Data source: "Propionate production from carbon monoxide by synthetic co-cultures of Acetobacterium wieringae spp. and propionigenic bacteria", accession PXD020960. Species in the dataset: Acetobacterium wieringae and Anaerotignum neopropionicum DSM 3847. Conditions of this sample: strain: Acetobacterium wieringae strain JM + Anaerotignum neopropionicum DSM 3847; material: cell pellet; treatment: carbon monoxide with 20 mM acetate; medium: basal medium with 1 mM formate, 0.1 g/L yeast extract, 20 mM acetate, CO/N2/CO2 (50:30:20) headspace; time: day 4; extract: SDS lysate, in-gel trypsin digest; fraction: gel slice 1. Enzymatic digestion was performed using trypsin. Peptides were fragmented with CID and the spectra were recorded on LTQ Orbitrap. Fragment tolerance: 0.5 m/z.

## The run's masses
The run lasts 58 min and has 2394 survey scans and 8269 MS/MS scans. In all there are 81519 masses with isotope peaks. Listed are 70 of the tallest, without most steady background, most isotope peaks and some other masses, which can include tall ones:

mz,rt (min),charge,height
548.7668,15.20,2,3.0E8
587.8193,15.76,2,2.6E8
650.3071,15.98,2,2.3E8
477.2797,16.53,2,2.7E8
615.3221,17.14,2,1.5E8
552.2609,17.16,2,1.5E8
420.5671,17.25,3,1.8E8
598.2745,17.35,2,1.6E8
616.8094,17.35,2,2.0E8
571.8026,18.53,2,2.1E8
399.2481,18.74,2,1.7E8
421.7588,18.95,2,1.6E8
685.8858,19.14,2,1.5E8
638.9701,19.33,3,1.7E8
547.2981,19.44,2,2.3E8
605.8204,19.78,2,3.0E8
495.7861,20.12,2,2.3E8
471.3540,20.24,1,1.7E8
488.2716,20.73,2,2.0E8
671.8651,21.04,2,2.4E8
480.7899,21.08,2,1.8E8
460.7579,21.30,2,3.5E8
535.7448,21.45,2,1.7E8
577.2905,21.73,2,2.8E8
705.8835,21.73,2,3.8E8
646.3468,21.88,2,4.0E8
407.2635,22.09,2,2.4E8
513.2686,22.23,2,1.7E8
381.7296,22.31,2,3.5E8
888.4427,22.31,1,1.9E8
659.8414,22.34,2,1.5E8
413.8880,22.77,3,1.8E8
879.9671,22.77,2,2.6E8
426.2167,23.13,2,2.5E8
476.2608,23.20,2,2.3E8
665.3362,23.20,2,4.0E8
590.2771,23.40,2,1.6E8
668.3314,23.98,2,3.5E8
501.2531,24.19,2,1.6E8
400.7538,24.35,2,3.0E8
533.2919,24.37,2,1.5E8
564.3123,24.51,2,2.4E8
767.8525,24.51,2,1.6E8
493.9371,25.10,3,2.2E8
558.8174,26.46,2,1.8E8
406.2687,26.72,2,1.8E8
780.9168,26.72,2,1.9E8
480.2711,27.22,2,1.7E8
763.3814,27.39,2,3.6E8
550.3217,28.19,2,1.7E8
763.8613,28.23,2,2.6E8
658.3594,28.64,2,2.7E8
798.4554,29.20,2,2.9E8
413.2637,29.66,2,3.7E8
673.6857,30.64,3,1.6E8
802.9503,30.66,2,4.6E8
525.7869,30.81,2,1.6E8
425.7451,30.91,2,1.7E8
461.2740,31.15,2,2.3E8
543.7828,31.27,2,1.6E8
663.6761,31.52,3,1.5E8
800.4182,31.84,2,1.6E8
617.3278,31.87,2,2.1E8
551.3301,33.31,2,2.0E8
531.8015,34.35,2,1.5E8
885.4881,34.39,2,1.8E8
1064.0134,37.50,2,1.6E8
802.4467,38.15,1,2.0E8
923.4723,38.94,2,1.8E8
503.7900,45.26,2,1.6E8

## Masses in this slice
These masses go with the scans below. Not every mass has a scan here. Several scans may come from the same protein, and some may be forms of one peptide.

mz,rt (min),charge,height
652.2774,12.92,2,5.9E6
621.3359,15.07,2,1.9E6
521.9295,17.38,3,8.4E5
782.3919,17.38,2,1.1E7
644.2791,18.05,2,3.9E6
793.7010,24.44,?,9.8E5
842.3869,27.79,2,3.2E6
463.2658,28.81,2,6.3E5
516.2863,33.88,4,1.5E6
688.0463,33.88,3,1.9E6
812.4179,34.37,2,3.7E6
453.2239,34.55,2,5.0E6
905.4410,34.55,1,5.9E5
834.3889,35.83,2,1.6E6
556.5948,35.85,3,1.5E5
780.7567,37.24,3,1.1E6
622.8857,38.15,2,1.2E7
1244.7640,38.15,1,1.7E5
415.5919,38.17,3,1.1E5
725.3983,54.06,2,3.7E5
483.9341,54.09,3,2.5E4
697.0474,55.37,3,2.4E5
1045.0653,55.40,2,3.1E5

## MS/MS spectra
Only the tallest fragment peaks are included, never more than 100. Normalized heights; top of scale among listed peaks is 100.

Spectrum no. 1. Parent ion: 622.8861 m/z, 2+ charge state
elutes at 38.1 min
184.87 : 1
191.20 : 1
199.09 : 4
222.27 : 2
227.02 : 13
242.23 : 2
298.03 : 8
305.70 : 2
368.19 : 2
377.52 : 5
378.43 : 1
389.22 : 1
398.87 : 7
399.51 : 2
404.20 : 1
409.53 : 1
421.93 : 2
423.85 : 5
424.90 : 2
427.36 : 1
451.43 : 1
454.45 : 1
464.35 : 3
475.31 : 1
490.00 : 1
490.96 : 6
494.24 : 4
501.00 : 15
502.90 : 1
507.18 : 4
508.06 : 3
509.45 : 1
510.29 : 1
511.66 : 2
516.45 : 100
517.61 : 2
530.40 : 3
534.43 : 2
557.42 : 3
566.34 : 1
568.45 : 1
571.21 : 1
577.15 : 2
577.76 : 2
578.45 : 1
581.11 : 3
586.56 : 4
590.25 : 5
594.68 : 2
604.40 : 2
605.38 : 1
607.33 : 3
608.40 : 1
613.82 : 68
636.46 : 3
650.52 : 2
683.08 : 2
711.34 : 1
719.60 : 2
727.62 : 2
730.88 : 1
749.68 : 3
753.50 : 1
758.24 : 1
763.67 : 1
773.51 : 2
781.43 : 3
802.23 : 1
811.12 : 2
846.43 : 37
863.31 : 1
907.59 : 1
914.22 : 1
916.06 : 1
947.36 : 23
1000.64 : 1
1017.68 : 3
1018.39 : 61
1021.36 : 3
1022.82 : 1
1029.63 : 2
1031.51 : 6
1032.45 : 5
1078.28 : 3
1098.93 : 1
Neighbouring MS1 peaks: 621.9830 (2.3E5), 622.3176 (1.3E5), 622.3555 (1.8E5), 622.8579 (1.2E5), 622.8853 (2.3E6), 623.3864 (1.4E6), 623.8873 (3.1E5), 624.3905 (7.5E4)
Assigned peaks: {"y5": 577.15, "y8 +PTA": 846.43, "y8²⁺": 423.85, "y9 +T": 947.36, "y10 +A": 1018.39, "b2 +II": 227.02, "b3 +A": 298.03, "b8": 781.43, "y10-H2O²⁺": 501.00, "a2": 199.09, "parent-H2O²⁺": 613.82}
Candidate peptides:
- IIATPTAIGFLK: 99%

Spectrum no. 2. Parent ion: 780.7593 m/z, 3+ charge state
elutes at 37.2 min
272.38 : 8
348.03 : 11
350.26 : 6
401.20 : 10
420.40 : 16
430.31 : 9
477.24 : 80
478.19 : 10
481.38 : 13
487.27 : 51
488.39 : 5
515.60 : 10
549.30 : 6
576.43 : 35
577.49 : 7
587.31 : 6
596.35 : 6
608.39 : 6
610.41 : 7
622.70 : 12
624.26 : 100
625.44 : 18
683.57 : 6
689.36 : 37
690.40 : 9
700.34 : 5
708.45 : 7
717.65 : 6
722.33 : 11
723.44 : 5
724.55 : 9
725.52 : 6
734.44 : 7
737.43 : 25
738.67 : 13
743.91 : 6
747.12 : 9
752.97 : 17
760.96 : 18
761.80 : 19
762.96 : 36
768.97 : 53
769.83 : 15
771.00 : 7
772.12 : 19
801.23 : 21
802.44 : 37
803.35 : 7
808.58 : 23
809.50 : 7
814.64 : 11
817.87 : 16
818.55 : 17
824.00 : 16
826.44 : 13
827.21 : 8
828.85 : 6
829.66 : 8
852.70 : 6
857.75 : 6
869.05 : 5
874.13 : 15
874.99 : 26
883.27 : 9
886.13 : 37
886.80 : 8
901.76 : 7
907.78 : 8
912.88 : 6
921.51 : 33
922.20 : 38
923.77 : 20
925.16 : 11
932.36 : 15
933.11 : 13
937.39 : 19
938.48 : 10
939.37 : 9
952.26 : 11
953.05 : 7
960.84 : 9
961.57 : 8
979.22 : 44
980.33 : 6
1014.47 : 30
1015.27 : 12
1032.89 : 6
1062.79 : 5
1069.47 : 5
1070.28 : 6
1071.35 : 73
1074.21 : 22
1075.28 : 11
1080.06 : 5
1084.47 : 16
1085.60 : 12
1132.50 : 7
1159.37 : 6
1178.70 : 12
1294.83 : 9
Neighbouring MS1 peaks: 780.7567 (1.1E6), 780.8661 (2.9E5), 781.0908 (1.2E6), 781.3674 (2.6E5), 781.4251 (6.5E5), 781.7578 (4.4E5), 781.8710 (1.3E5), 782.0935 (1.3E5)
Assigned peaks: {"y4": 420.40, "y5 +G": 477.24, "y6 +V": 576.43, "y7 +L": 689.36, "y8 +L": 802.44, "y10²⁺ +KV": 515.60, "y12²⁺ +VD": 622.70, "y15²⁺ +AGD": 743.91, "y16²⁺ +N": 801.23, "y17²⁺ +L": 857.75, "y18²⁺ +G": 886.13, "y19²⁺ +A": 921.51, "y20²⁺ +D": 979.22, "y21²⁺ +A": 1014.47, "y22²⁺ +L": 1071.35, "b12²⁺": 549.30, "b18²⁺": 883.27, "b19²⁺ +V": 932.36, "b8-H2O": 722.33, "b16-H2O²⁺": 760.96, "b18-H2O²⁺": 874.13, "b17²⁺ or a9": 826.44, "y5 iso1": 478.19, "y6 iso1": 577.49, "y7 iso1": 690.40, "y8 iso1": 803.35}
Candidate peptides:
- QALADAGLNAGDVDKVLLVGGSTR: 99%

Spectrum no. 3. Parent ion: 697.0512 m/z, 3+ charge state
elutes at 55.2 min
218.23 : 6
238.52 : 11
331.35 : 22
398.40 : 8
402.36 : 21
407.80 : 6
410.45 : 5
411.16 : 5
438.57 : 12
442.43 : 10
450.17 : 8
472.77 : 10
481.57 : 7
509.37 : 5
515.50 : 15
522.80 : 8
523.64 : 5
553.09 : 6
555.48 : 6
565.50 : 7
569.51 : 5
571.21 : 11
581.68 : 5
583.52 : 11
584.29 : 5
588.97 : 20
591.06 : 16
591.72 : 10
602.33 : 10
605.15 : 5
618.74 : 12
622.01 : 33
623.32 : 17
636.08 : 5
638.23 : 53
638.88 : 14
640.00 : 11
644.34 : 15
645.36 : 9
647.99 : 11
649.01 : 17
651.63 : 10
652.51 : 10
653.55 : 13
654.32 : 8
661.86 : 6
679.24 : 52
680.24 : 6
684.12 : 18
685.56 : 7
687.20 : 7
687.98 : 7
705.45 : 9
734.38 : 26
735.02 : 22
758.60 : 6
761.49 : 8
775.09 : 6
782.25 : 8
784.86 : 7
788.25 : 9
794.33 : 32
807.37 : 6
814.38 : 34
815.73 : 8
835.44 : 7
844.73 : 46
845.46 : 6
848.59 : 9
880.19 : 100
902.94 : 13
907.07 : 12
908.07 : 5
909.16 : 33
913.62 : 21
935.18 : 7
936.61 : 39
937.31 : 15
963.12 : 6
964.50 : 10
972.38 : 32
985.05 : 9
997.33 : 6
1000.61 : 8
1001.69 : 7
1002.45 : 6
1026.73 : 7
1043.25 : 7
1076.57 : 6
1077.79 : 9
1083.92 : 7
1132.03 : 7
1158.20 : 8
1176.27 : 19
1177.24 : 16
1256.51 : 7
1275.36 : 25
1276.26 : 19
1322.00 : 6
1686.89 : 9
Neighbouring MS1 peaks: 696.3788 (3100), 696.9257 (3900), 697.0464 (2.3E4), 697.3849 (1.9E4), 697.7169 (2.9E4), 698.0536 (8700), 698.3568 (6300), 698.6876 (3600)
Assigned peaks: {"y2 +AK": 218.23, "y3 +L": 331.35, "y4 +A": 402.36, "y5 +I": 515.50, "y6 +E": 644.34, "y8 +LG": 814.38, "y8²⁺": 407.80, "y9 +V": 913.62, "y12²⁺ +PAV": 591.06, "y14²⁺ +AD": 684.12, "y15²⁺ +T": 734.38, "y18²⁺ +DMV": 907.07, "b5": 622.01, "b7 +TA": 794.33, "b8 +D": 909.16, "b11²⁺ +PAV": 588.97, "b12 +V": 1275.36, "b12²⁺": 638.23, "b15²⁺ +LGE": 788.25, "b16²⁺ +I": 844.73, "b17²⁺ +A": 880.19, "b18²⁺ +L": 936.61, "b19²⁺ +A": 972.38, "b16-H2O²⁺": 835.44, "b19-H2O²⁺": 963.12, "b12 iso1": 1276.26}
Candidate peptides:
- IYDMVTADPAVVLGEIALAK: 99%

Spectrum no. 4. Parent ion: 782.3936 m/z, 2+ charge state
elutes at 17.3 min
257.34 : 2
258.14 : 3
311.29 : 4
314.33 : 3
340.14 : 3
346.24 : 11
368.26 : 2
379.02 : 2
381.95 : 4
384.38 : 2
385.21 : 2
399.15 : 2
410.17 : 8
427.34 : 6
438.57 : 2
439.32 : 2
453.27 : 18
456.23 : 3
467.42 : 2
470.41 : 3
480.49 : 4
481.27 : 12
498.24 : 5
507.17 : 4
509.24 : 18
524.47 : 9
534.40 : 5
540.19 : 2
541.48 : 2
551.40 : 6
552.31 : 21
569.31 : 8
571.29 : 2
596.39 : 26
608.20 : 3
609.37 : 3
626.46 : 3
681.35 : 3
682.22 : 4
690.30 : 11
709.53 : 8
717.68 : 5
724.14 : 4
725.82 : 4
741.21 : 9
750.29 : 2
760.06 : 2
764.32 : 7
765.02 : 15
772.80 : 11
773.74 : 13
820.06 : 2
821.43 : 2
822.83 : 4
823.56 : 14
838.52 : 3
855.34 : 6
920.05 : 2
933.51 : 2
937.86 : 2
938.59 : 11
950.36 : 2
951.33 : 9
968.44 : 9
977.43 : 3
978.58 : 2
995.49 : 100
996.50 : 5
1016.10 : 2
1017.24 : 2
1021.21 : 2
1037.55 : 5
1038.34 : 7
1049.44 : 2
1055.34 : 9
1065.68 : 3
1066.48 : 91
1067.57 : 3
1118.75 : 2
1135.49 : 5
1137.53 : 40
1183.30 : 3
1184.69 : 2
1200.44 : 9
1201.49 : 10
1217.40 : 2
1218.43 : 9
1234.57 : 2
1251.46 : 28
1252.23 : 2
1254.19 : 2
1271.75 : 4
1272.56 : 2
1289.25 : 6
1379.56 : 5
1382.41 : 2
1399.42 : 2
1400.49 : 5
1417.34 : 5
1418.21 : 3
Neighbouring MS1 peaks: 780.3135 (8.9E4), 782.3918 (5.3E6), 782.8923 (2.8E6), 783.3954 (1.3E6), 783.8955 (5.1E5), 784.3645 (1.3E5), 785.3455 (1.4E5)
Assigned peaks: {"y3 +AQK": 346.24, "y4 +Y": 509.24, "y5 +S": 596.39, "y6 +L": 709.53, "y7 +N": 823.56, "y8 +D": 938.59, "y9 +G": 995.49, "y10 +A": 1066.48, "y11 +A": 1137.53, "y12 +N": 1251.46, "y14 +GA": 1379.56, "y14²⁺": 690.30, "y15²⁺ +A": 725.82, "b5": 427.34, "b6 +A": 498.24, "b7 +A": 569.31, "b9 +GD": 741.21, "b10 +N": 855.34, "b11 +L": 968.44, "b12 +S": 1055.34, "b13 +Y": 1218.43, "y2-NH3": 258.14, "y9-H2O": 977.43, "y10-NH3": 1049.44, "b5-NH3": 410.17, "b6-NH3": 481.27, "b7-H2O": 551.40, "b7-NH3": 552.31, "b8-H2O": 608.20, "b8-NH3": 609.37, "b11-NH3": 951.33, "b12-H2O": 1037.55, "b13-H2O": 1200.44, "b13-NH3": 1201.49, "a5": 399.15, "y9-H2O iso1": 978.58, "y9 iso1": 996.50, "y10 iso1": 1067.57}
Candidate peptides:
- IAGANAAGDNLSYAQK: 99%

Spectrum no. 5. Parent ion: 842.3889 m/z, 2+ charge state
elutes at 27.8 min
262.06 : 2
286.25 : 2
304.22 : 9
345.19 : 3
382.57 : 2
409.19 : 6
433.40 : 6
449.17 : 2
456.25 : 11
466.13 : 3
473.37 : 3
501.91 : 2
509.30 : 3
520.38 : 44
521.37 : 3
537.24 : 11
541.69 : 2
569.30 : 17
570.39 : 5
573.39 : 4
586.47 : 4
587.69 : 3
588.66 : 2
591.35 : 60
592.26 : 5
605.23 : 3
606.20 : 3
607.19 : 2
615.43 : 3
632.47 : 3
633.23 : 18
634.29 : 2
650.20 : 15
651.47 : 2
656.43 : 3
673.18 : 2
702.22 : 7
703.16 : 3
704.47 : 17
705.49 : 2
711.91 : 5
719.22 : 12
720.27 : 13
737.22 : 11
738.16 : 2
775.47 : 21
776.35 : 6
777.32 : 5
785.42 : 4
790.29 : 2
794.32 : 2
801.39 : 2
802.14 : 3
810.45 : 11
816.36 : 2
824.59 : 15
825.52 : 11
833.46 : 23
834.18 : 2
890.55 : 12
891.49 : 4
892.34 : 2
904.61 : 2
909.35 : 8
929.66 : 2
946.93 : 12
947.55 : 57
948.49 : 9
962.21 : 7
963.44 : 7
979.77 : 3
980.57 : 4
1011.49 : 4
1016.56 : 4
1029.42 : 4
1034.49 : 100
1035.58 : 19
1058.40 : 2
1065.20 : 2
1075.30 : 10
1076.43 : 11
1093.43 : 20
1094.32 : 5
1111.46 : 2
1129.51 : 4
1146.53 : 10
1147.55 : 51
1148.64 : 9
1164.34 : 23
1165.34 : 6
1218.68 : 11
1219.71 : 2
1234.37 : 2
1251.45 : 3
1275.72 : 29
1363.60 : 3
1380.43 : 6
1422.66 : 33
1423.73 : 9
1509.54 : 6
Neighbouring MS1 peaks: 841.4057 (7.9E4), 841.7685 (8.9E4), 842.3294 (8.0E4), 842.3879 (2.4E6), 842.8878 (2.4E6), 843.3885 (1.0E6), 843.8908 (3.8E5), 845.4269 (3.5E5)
Assigned peaks: {"y2 +ER": 304.22, "y3 +E": 433.40, "y4 +S": 520.38, "y5 +A": 591.35, "y6 +I": 704.47, "y7 +A": 775.47, "y8 +D": 890.55, "y9 +G": 947.55, "y10 +S": 1034.49, "y11 +L": 1147.55, "y12 +A": 1218.68, "y13 +G": 1275.72, "y14 +F": 1422.66, "y14²⁺": 711.91, "y15²⁺ +M[Oxidation]": 785.42, "b2 +NM[Oxidation]": 262.06, "b3 +F": 409.19, "b4 +G": 466.13, "b5 +A": 537.24, "b6 +L": 650.20, "b7 +S": 737.22, "b8 +G": 794.32, "b9 +D": 909.35, "b10 +A": 980.57, "b11 +I": 1093.43, "b12 +A": 1164.34, "y2-H2O": 286.25, "y5-H2O": 573.39, "y10-H2O": 1016.56, "y11-H2O": 1129.51, "b4-NH3": 449.17, "b6-H2O": 632.47, "b6-NH3": 633.23, "b7-H2O": 719.22, "b7-NH3": 720.27, "b10-NH3": 963.44, "b11-NH3": 1076.43, "b12-H2O": 1146.53, "b14-NH3": 1363.60, "a5": 509.30, "parent-H2O²⁺": 833.46, "y4 iso1": 521.37, "y5 iso1": 592.26, "b6-NH3 iso1": 634.29, "y6 iso1": 705.49, "b7 iso1": 738.16, "y9 iso1": 948.49, "y10 iso1": 1035.58, "b11 iso1": 1094.32, "y11 iso1": 1148.64, "b12 iso1": 1165.34, "y12 iso1": 1219.71, "y14 iso1": 1423.73}
Candidate peptides:
- NM[Oxidation]FGALSGDAIASEER: 99%

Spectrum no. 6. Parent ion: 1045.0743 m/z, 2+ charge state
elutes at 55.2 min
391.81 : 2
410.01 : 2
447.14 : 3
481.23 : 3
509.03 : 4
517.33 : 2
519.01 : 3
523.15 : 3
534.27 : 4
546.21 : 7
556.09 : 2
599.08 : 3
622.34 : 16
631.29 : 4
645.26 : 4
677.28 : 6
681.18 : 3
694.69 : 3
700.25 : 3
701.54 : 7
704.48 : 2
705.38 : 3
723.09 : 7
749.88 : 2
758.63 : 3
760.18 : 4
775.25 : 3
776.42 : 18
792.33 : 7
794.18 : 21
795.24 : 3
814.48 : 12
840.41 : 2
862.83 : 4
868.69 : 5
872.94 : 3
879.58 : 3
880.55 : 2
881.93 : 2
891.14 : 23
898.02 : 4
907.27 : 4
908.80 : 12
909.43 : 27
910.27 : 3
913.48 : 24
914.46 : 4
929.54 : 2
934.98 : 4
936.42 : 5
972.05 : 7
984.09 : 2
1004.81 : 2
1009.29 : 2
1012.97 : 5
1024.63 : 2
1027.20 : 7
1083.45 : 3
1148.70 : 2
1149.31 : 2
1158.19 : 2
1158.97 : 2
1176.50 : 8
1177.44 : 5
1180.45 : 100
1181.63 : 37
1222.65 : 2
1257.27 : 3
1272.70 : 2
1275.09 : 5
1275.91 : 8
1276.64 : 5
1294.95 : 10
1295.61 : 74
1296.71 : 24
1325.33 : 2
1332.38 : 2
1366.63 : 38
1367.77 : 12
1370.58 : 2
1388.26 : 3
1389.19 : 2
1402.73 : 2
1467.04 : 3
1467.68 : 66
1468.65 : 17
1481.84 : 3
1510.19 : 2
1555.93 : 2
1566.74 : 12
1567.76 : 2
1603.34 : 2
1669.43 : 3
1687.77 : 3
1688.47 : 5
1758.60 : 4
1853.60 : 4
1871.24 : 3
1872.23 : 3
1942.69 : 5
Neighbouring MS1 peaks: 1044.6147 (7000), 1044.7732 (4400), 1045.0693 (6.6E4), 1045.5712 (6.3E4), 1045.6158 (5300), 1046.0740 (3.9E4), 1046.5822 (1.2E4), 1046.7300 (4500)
The same neutral mass as scan 3, at another charge and at about the same time. The peaks in common include scan 3's b5, b7, b8, y8 and y9.
Assigned peaks: {"y8": 814.48, "y9 +V": 913.48, "y11 +AV": 1083.45, "y12 +P": 1180.45, "y13 +D": 1295.61, "y14 +A": 1366.63, "y15 +T": 1467.68, "y16 +V": 1566.74, "b4": 523.15, "b5 +V": 622.34, "b6 +T": 723.09, "b7 +A": 794.18, "b8 +D": 909.43, "b11 +PAV": 1176.50, "b16": 1687.77, "b7-H2O": 776.42, "b8-H2O": 891.14, "b13-H2O": 1370.58, "b7 iso1": 795.24, "b8 iso1": 910.27, "y9 iso1": 914.46, "b11 iso1": 1177.44, "y12 iso1": 1181.63, "y13 iso1": 1296.71, "y14 iso1": 1367.77, "y15 iso1": 1468.65, "y16 iso1": 1567.76}
Candidate peptides:
- IYDMVTADPAVVLGEIALAK: 99%

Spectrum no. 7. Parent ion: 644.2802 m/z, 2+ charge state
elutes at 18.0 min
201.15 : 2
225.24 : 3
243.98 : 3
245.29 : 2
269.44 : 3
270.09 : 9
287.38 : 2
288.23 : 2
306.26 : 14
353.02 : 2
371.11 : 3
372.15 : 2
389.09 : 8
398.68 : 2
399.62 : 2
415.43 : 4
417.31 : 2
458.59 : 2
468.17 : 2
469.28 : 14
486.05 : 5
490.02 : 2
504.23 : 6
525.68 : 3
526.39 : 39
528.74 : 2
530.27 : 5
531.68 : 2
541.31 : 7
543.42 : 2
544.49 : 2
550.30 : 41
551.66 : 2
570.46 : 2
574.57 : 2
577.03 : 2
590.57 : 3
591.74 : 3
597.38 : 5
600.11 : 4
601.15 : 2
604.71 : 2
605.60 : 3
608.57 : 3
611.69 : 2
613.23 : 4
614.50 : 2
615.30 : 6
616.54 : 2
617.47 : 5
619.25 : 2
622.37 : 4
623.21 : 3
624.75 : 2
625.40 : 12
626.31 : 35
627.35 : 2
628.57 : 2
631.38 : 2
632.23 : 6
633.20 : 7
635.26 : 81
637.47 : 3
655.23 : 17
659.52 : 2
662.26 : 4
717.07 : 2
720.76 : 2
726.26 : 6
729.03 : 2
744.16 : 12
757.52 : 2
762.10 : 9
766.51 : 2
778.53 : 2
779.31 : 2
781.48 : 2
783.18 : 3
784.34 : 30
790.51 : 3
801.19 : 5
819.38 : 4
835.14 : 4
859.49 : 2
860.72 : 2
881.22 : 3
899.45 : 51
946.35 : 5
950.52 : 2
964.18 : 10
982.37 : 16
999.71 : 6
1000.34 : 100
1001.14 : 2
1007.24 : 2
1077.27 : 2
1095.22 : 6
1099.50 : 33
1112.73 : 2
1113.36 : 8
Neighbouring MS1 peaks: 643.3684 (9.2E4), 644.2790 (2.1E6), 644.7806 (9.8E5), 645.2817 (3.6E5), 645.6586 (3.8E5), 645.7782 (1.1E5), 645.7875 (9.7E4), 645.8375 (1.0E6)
Assigned peaks: {"y2 +MR": 306.26, "y3 +Y": 469.28, "y4 +G": 526.39, "y5 +E": 655.23, "y6 +E": 784.34, "y7 +D": 899.45, "y8 +T": 1000.34, "y9 +V": 1099.50, "y9²⁺": 550.30, "b4": 389.09, "b5 +D": 504.23, "b6 +E": 633.20, "b7 +E": 762.10, "b8 +G": 819.38, "b9 +Y": 982.37, "b10 +M": 1113.36, "b3-H2O": 270.09, "b4-H2O": 371.11, "b6-H2O": 615.30, "b7-H2O": 744.16, "b9-H2O": 964.18, "parent-H2O²⁺": 635.26}
Candidate peptides:
- STVTDEEGYMR: 99%

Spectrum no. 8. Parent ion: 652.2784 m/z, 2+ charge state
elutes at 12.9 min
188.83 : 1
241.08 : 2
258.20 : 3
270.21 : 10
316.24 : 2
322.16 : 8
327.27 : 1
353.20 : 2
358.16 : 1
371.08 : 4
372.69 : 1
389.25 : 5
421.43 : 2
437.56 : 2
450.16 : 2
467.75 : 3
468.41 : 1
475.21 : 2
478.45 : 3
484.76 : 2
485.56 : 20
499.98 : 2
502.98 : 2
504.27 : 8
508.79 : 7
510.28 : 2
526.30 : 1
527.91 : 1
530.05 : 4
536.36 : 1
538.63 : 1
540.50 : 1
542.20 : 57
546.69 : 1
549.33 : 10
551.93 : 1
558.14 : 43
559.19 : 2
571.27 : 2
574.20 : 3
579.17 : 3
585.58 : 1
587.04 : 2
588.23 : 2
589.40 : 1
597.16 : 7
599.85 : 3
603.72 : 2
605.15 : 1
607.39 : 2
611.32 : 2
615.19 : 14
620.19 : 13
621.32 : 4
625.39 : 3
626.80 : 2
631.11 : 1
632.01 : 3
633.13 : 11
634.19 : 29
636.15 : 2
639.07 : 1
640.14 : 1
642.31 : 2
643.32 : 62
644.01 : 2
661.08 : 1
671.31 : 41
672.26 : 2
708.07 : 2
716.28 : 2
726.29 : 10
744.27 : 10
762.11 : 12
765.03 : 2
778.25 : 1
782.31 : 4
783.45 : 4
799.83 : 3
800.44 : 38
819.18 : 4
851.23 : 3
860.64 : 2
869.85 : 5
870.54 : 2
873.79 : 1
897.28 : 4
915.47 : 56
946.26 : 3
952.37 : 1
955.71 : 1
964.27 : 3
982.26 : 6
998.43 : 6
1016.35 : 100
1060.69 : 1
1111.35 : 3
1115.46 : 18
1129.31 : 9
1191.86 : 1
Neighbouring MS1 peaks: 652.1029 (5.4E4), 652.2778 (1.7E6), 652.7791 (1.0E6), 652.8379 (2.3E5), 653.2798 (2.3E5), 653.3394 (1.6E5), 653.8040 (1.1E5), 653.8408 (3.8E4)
Against scan 7, the neutral mass is about 16.00 Da heavier. Recurring here: scan 7's b4, b5, b6, b7, b8 and b9. Shifted by that mass: scan 7's b10 to 1129.31, y2 to 322.16, y4 to 542.20, y5 to 671.31, y6 to 800.44.
Assigned peaks: {"y2 +M[Oxidation]R": 322.16, "y4 +GY": 542.20, "y5 +E": 671.31, "y6 +E": 800.44, "y7 +D": 915.47, "y8 +T": 1016.35, "y8²⁺": 508.79, "y9 +V": 1115.46, "y9²⁺": 558.14, "b4": 389.25, "b5 +D": 504.27, "b6 +E": 633.13, "b7 +E": 762.11, "b8 +G": 819.18, "b9 +Y": 982.26, "b10 +M[Oxidation]": 1129.31, "y6-H2O": 782.31, "y7-H2O": 897.28, "y8-H2O": 998.43, "y9-H2O²⁺": 549.33, "b3-H2O": 270.21, "b4-H2O": 371.08, "b6-H2O": 615.19, "b7-H2O": 744.27, "b9-H2O": 964.27, "b10-H2O": 1111.35, "parent-H2O²⁺": 643.32, "y5 iso1": 672.26}
Candidate peptides:
- STVTDEEGYM[Oxidation]R: 99%

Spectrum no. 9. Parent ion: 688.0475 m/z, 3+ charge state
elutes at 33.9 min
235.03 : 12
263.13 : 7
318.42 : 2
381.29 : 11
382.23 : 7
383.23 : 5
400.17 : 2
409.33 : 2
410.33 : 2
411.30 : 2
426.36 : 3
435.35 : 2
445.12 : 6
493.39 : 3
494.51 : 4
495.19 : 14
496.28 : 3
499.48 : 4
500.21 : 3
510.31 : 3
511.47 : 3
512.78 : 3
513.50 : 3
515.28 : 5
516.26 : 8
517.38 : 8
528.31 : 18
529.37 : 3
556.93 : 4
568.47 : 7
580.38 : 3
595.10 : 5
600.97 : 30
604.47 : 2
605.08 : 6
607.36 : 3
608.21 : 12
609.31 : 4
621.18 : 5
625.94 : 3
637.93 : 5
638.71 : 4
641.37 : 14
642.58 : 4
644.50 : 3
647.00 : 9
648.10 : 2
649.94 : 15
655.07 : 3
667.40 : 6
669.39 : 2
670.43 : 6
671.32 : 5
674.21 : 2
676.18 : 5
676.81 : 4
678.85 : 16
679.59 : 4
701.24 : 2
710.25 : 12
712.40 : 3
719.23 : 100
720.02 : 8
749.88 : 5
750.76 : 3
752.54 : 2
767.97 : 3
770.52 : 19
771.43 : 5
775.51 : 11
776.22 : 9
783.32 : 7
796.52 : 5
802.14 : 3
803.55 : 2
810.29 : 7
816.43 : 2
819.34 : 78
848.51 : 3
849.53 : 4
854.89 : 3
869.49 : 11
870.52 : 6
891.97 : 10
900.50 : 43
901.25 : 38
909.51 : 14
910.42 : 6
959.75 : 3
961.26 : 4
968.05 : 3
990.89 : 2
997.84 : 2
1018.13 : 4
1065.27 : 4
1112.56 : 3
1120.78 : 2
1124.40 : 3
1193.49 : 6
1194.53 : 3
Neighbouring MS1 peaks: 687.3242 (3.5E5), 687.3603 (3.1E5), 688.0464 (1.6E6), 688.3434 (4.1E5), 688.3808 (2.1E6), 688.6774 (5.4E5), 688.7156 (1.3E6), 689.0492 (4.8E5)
Assigned peaks: {"y5": 528.31, "y6 +L": 641.37, "y7 +E": 770.52, "y8 +V": 869.49, "y10 +DK": 1112.56, "y13²⁺ +PVK": 719.23, "y14²⁺ +I": 775.51, "y14³⁺": 517.38, "y15²⁺ +S": 819.34, "y16²⁺ +Y": 900.50, "y16³⁺": 600.97, "y17³⁺ +F": 649.94, "b2 +DF": 263.13, "b10": 1193.49, "b11²⁺ +V": 647.00, "b4-H2O": 495.19, "b5-H2O": 608.21, "a2": 235.03, "y13-H2O²⁺ or y13-NH3²⁺": 710.25, "b4-H2O iso1": 496.28, "y5 iso1": 529.37, "b5-H2O iso1": 609.31, "y7 iso1": 771.43, "y8 iso1": 870.52, "b10 iso1": 1194.53}
Candidate peptides:
- DFYSIPVKDKVELPIGNK: 99%

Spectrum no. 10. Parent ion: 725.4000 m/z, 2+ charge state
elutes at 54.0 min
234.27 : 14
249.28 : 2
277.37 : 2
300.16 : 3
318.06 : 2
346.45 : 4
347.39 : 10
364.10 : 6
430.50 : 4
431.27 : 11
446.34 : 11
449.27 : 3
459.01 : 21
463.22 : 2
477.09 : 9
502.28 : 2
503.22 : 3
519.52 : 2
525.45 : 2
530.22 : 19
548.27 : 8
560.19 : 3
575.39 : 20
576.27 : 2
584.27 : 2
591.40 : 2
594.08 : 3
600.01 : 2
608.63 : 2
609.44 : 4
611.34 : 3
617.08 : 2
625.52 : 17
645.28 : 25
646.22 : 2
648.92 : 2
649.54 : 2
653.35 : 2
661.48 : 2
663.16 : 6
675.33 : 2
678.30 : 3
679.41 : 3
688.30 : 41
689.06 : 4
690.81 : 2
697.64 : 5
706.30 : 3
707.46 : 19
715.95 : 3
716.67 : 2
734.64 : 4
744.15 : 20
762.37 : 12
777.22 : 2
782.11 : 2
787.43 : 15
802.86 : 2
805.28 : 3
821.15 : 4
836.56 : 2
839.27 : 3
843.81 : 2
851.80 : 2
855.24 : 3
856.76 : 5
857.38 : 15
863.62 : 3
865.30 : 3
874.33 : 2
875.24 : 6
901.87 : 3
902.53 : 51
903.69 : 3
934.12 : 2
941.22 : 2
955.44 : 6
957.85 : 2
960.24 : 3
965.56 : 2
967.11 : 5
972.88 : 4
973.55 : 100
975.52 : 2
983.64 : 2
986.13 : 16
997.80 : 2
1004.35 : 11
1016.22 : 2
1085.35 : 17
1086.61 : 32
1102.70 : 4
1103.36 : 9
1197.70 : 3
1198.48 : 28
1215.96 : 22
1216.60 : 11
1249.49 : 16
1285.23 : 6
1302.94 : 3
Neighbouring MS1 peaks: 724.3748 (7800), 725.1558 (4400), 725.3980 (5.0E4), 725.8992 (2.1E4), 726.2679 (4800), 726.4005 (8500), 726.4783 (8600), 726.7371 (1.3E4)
Assigned peaks: {"y2 +SK": 234.27, "y3 +L": 347.39, "y4 +V": 446.34, "y5 +E": 575.39, "y6 +I": 688.30, "y7 +V": 787.43, "y8 +D": 902.53, "y9 +A": 973.55, "y10 +I": 1086.61, "y11 +Y": 1249.49, "y11²⁺": 625.52, "b3 +EAY": 364.10, "b4 +I": 477.09, "b5 +A": 548.27, "b6 +D": 663.16, "b7 +V": 762.37, "b9 +IE": 1004.35, "b10 +V": 1103.36, "b11 +L": 1216.60, "b5-H2O": 530.22, "b6-H2O": 645.28, "b8-H2O": 857.38, "b11-H2O": 1198.48, "a4": 449.27, "y5 iso1": 576.27, "b6-H2O iso1": 646.22, "y8 iso1": 903.69}
Candidate peptides:
- EAYIADVIEVLSK: 99%

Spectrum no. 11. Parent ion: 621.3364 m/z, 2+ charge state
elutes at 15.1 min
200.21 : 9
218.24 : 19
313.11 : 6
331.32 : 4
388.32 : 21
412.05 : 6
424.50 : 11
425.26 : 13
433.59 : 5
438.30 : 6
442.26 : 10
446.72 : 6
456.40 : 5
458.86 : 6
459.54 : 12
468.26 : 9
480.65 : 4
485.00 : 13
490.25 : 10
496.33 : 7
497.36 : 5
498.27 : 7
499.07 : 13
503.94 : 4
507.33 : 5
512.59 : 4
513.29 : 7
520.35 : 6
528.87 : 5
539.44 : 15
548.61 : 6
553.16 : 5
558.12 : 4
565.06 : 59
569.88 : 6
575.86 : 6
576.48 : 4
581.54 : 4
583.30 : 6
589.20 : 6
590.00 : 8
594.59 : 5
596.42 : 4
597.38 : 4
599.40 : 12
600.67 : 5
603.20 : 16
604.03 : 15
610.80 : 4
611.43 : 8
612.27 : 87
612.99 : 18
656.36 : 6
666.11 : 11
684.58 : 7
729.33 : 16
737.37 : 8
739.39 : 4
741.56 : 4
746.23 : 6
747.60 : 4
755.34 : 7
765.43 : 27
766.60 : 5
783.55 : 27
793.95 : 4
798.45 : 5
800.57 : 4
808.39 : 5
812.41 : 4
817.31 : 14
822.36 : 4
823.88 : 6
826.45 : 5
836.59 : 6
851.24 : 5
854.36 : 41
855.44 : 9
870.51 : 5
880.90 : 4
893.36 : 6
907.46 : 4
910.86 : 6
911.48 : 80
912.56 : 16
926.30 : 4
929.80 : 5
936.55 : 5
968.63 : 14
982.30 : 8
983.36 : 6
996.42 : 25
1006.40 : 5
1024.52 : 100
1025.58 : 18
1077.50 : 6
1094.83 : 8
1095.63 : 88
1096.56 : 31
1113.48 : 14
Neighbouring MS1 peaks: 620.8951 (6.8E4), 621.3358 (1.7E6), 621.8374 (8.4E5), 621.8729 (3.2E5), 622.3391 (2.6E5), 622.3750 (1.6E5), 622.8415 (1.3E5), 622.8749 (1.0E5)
Assigned peaks: -
Candidate peptides: none found

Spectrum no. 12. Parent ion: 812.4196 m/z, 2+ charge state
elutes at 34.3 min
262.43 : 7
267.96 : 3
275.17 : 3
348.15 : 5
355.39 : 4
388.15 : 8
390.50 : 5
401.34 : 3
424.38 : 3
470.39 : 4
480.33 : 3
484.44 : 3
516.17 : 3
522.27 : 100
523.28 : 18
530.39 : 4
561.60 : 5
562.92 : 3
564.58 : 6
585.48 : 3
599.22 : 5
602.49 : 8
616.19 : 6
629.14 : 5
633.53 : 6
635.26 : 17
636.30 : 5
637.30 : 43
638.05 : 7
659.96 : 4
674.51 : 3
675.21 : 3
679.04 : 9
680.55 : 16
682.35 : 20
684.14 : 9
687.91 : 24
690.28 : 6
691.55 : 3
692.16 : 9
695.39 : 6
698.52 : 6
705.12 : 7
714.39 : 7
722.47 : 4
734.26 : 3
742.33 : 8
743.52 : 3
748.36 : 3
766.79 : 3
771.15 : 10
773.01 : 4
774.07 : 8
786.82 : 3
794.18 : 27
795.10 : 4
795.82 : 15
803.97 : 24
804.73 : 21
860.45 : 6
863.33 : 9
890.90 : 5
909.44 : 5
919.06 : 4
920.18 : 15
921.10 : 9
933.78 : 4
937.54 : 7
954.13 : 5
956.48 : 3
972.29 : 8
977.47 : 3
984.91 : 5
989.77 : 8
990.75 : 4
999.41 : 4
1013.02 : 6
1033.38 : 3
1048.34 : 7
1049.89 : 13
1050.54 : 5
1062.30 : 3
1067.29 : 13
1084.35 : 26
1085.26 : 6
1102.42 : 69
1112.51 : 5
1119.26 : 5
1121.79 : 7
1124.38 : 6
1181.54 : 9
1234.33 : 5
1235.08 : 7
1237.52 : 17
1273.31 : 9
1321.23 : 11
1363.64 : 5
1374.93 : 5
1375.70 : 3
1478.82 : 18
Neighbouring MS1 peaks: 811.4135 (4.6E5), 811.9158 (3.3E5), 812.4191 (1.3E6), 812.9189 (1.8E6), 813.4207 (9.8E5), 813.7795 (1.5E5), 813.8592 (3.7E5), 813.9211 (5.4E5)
Assigned peaks: {"y4": 522.27, "y5 +L": 635.26, "y6 +V": 734.26, "y7 +E": 863.33, "y8 +G": 920.18, "b10": 1102.42, "y12-H2O": 1363.64, "y12-H2O²⁺": 682.35, "b9-NH3": 972.29, "b10-H2O": 1084.35, "b11-H2O": 1181.54, "y4 iso1": 523.28, "y5 iso1": 636.30, "y8 iso1": 921.10, "b10-H2O iso1": 1085.26}
Candidate peptides:
- EIFLSNGEVLPYDK: 99%

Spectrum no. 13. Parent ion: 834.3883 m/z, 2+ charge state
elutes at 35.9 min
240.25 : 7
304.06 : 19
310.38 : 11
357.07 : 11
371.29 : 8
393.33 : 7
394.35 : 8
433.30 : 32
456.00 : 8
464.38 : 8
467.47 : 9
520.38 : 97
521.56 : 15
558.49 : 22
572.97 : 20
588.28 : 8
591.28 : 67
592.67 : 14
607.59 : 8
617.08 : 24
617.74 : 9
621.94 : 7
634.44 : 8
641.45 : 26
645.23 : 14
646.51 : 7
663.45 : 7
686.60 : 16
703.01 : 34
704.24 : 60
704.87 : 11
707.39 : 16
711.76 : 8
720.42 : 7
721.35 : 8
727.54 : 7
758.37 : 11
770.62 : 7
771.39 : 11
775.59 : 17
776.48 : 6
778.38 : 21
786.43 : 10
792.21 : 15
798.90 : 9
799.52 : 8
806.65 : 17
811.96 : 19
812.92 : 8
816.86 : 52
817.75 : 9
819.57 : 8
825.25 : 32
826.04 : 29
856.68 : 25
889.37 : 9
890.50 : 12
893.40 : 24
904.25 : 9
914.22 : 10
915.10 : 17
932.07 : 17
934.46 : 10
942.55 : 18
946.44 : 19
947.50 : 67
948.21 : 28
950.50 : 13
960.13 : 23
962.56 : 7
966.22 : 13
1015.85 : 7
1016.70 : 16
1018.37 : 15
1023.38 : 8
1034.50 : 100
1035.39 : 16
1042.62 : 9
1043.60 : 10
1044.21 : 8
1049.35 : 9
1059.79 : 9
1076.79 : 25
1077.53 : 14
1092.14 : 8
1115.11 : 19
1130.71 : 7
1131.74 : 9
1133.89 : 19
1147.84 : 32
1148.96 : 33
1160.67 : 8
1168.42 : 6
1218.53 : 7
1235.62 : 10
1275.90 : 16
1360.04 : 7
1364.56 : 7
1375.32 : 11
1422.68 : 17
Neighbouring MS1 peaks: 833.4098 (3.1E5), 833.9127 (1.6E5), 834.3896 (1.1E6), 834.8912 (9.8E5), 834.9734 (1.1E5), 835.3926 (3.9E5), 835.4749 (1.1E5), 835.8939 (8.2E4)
Compared with scan 5, this peptide measures about 16.00 Da lighter. Recurring here: that scan's y5, y6, y7, y8, y9, y10, y11 and y14. Shifted by that mass: scan 5's b3 to 393.33, b6 to 634.44, b7 to 721.35, b8 to 778.38, b9 to 893.40.
Assigned peaks: {"y2 +ER": 304.06, "y3 +E": 433.30, "y4 +S": 520.38, "y5 +A": 591.28, "y6 +I": 704.24, "y7 +A": 775.59, "y8 +D": 890.50, "y9 +G": 947.50, "y10 +S": 1034.50, "y11 +L": 1147.84, "y14 +FGA": 1422.68, "b3 +NMF": 393.33, "b6 +GAL": 634.44, "b7 +S": 721.35, "b8 +G": 778.38, "b9 +D": 893.40, "b11 +AI": 1077.53, "b13 +AS": 1235.62, "b14 +E": 1364.56, "y7-NH3": 758.37, "b10-H2O": 946.44, "parent-H2O²⁺": 825.25, "y4 iso1": 521.56, "y7 iso1": 776.48, "y10 iso1": 1035.39}
Candidate peptides:
- NMFGALSGDAIASEER: 99%

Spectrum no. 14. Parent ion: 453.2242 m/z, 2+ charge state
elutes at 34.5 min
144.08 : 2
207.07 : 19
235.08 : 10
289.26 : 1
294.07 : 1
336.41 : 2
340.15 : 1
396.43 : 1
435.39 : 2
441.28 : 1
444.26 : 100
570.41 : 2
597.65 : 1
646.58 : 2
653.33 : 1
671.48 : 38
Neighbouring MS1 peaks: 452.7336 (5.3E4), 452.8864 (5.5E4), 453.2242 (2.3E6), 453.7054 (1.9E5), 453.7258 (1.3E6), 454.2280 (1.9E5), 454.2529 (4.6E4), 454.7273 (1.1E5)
Assigned peaks: {"y3 +FFK": 441.28, "y4 +E": 570.41, "y5 +T": 671.48, "b2 +SF": 235.08, "a2": 207.07, "parent-H2O²⁺": 444.26}
Candidate peptides:
- SFTEFFK: 99%

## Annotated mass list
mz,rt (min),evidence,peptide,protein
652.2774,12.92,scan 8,STVTDEEGYM[Oxidation]R,fprA1
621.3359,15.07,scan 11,unassigned,-
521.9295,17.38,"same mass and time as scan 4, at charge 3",IAGANAAGDNLSYAQK,fprA1
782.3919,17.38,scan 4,IAGANAAGDNLSYAQK,fprA1
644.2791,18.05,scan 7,STVTDEEGYMR,fprA1
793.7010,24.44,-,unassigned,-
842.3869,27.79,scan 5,NM[Oxidation]FGALSGDAIASEER,fprA1
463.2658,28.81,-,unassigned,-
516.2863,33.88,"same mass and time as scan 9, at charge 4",DFYSIPVKDKVELPIGNK,fprA1
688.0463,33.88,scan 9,DFYSIPVKDKVELPIGNK,fprA1
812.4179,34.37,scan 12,EIFLSNGEVLPYDK,fprA1
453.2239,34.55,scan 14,SFTEFFK,fprA1
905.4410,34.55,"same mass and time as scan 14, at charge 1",SFTEFFK,fprA1
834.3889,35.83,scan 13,NMFGALSGDAIASEER,fprA1
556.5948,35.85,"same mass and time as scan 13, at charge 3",NMFGALSGDAIASEER,fprA1
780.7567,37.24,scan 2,QALADAGLNAGDVDKVLLVGGSTR,dnaK
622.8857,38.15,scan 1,IIATPTAIGFLK,fprA1
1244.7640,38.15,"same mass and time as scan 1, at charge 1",IIATPTAIGFLK,fprA1
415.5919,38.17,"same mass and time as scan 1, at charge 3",IIATPTAIGFLK,fprA1
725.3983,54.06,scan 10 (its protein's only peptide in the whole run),EAYIADVIEVLSK,GTP diphosphokinase (A0A1F2PH84) (rests on one peptide)
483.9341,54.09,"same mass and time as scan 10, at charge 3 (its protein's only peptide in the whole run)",EAYIADVIEVLSK,GTP diphosphokinase (A0A1F2PH84) (rests on one peptide)
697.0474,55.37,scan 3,IYDMVTADPAVVLGEIALAK,fprA1
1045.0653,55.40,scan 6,IYDMVTADPAVVLGEIALAK,fprA1

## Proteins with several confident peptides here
- Scans 1, 3, 4, 5, 6, 7, 8, 9, 12, 13 and 14: 8 peptides of Flavo-diiron protein FprA1 (fprA1, A0A136WHT4, Anaerotignum neopropionicum). These scans cover residues 101-112, 118-135, 179-189, 287-306, 500-515, 540-553, 747-762 and 836-842 of its 842 residues.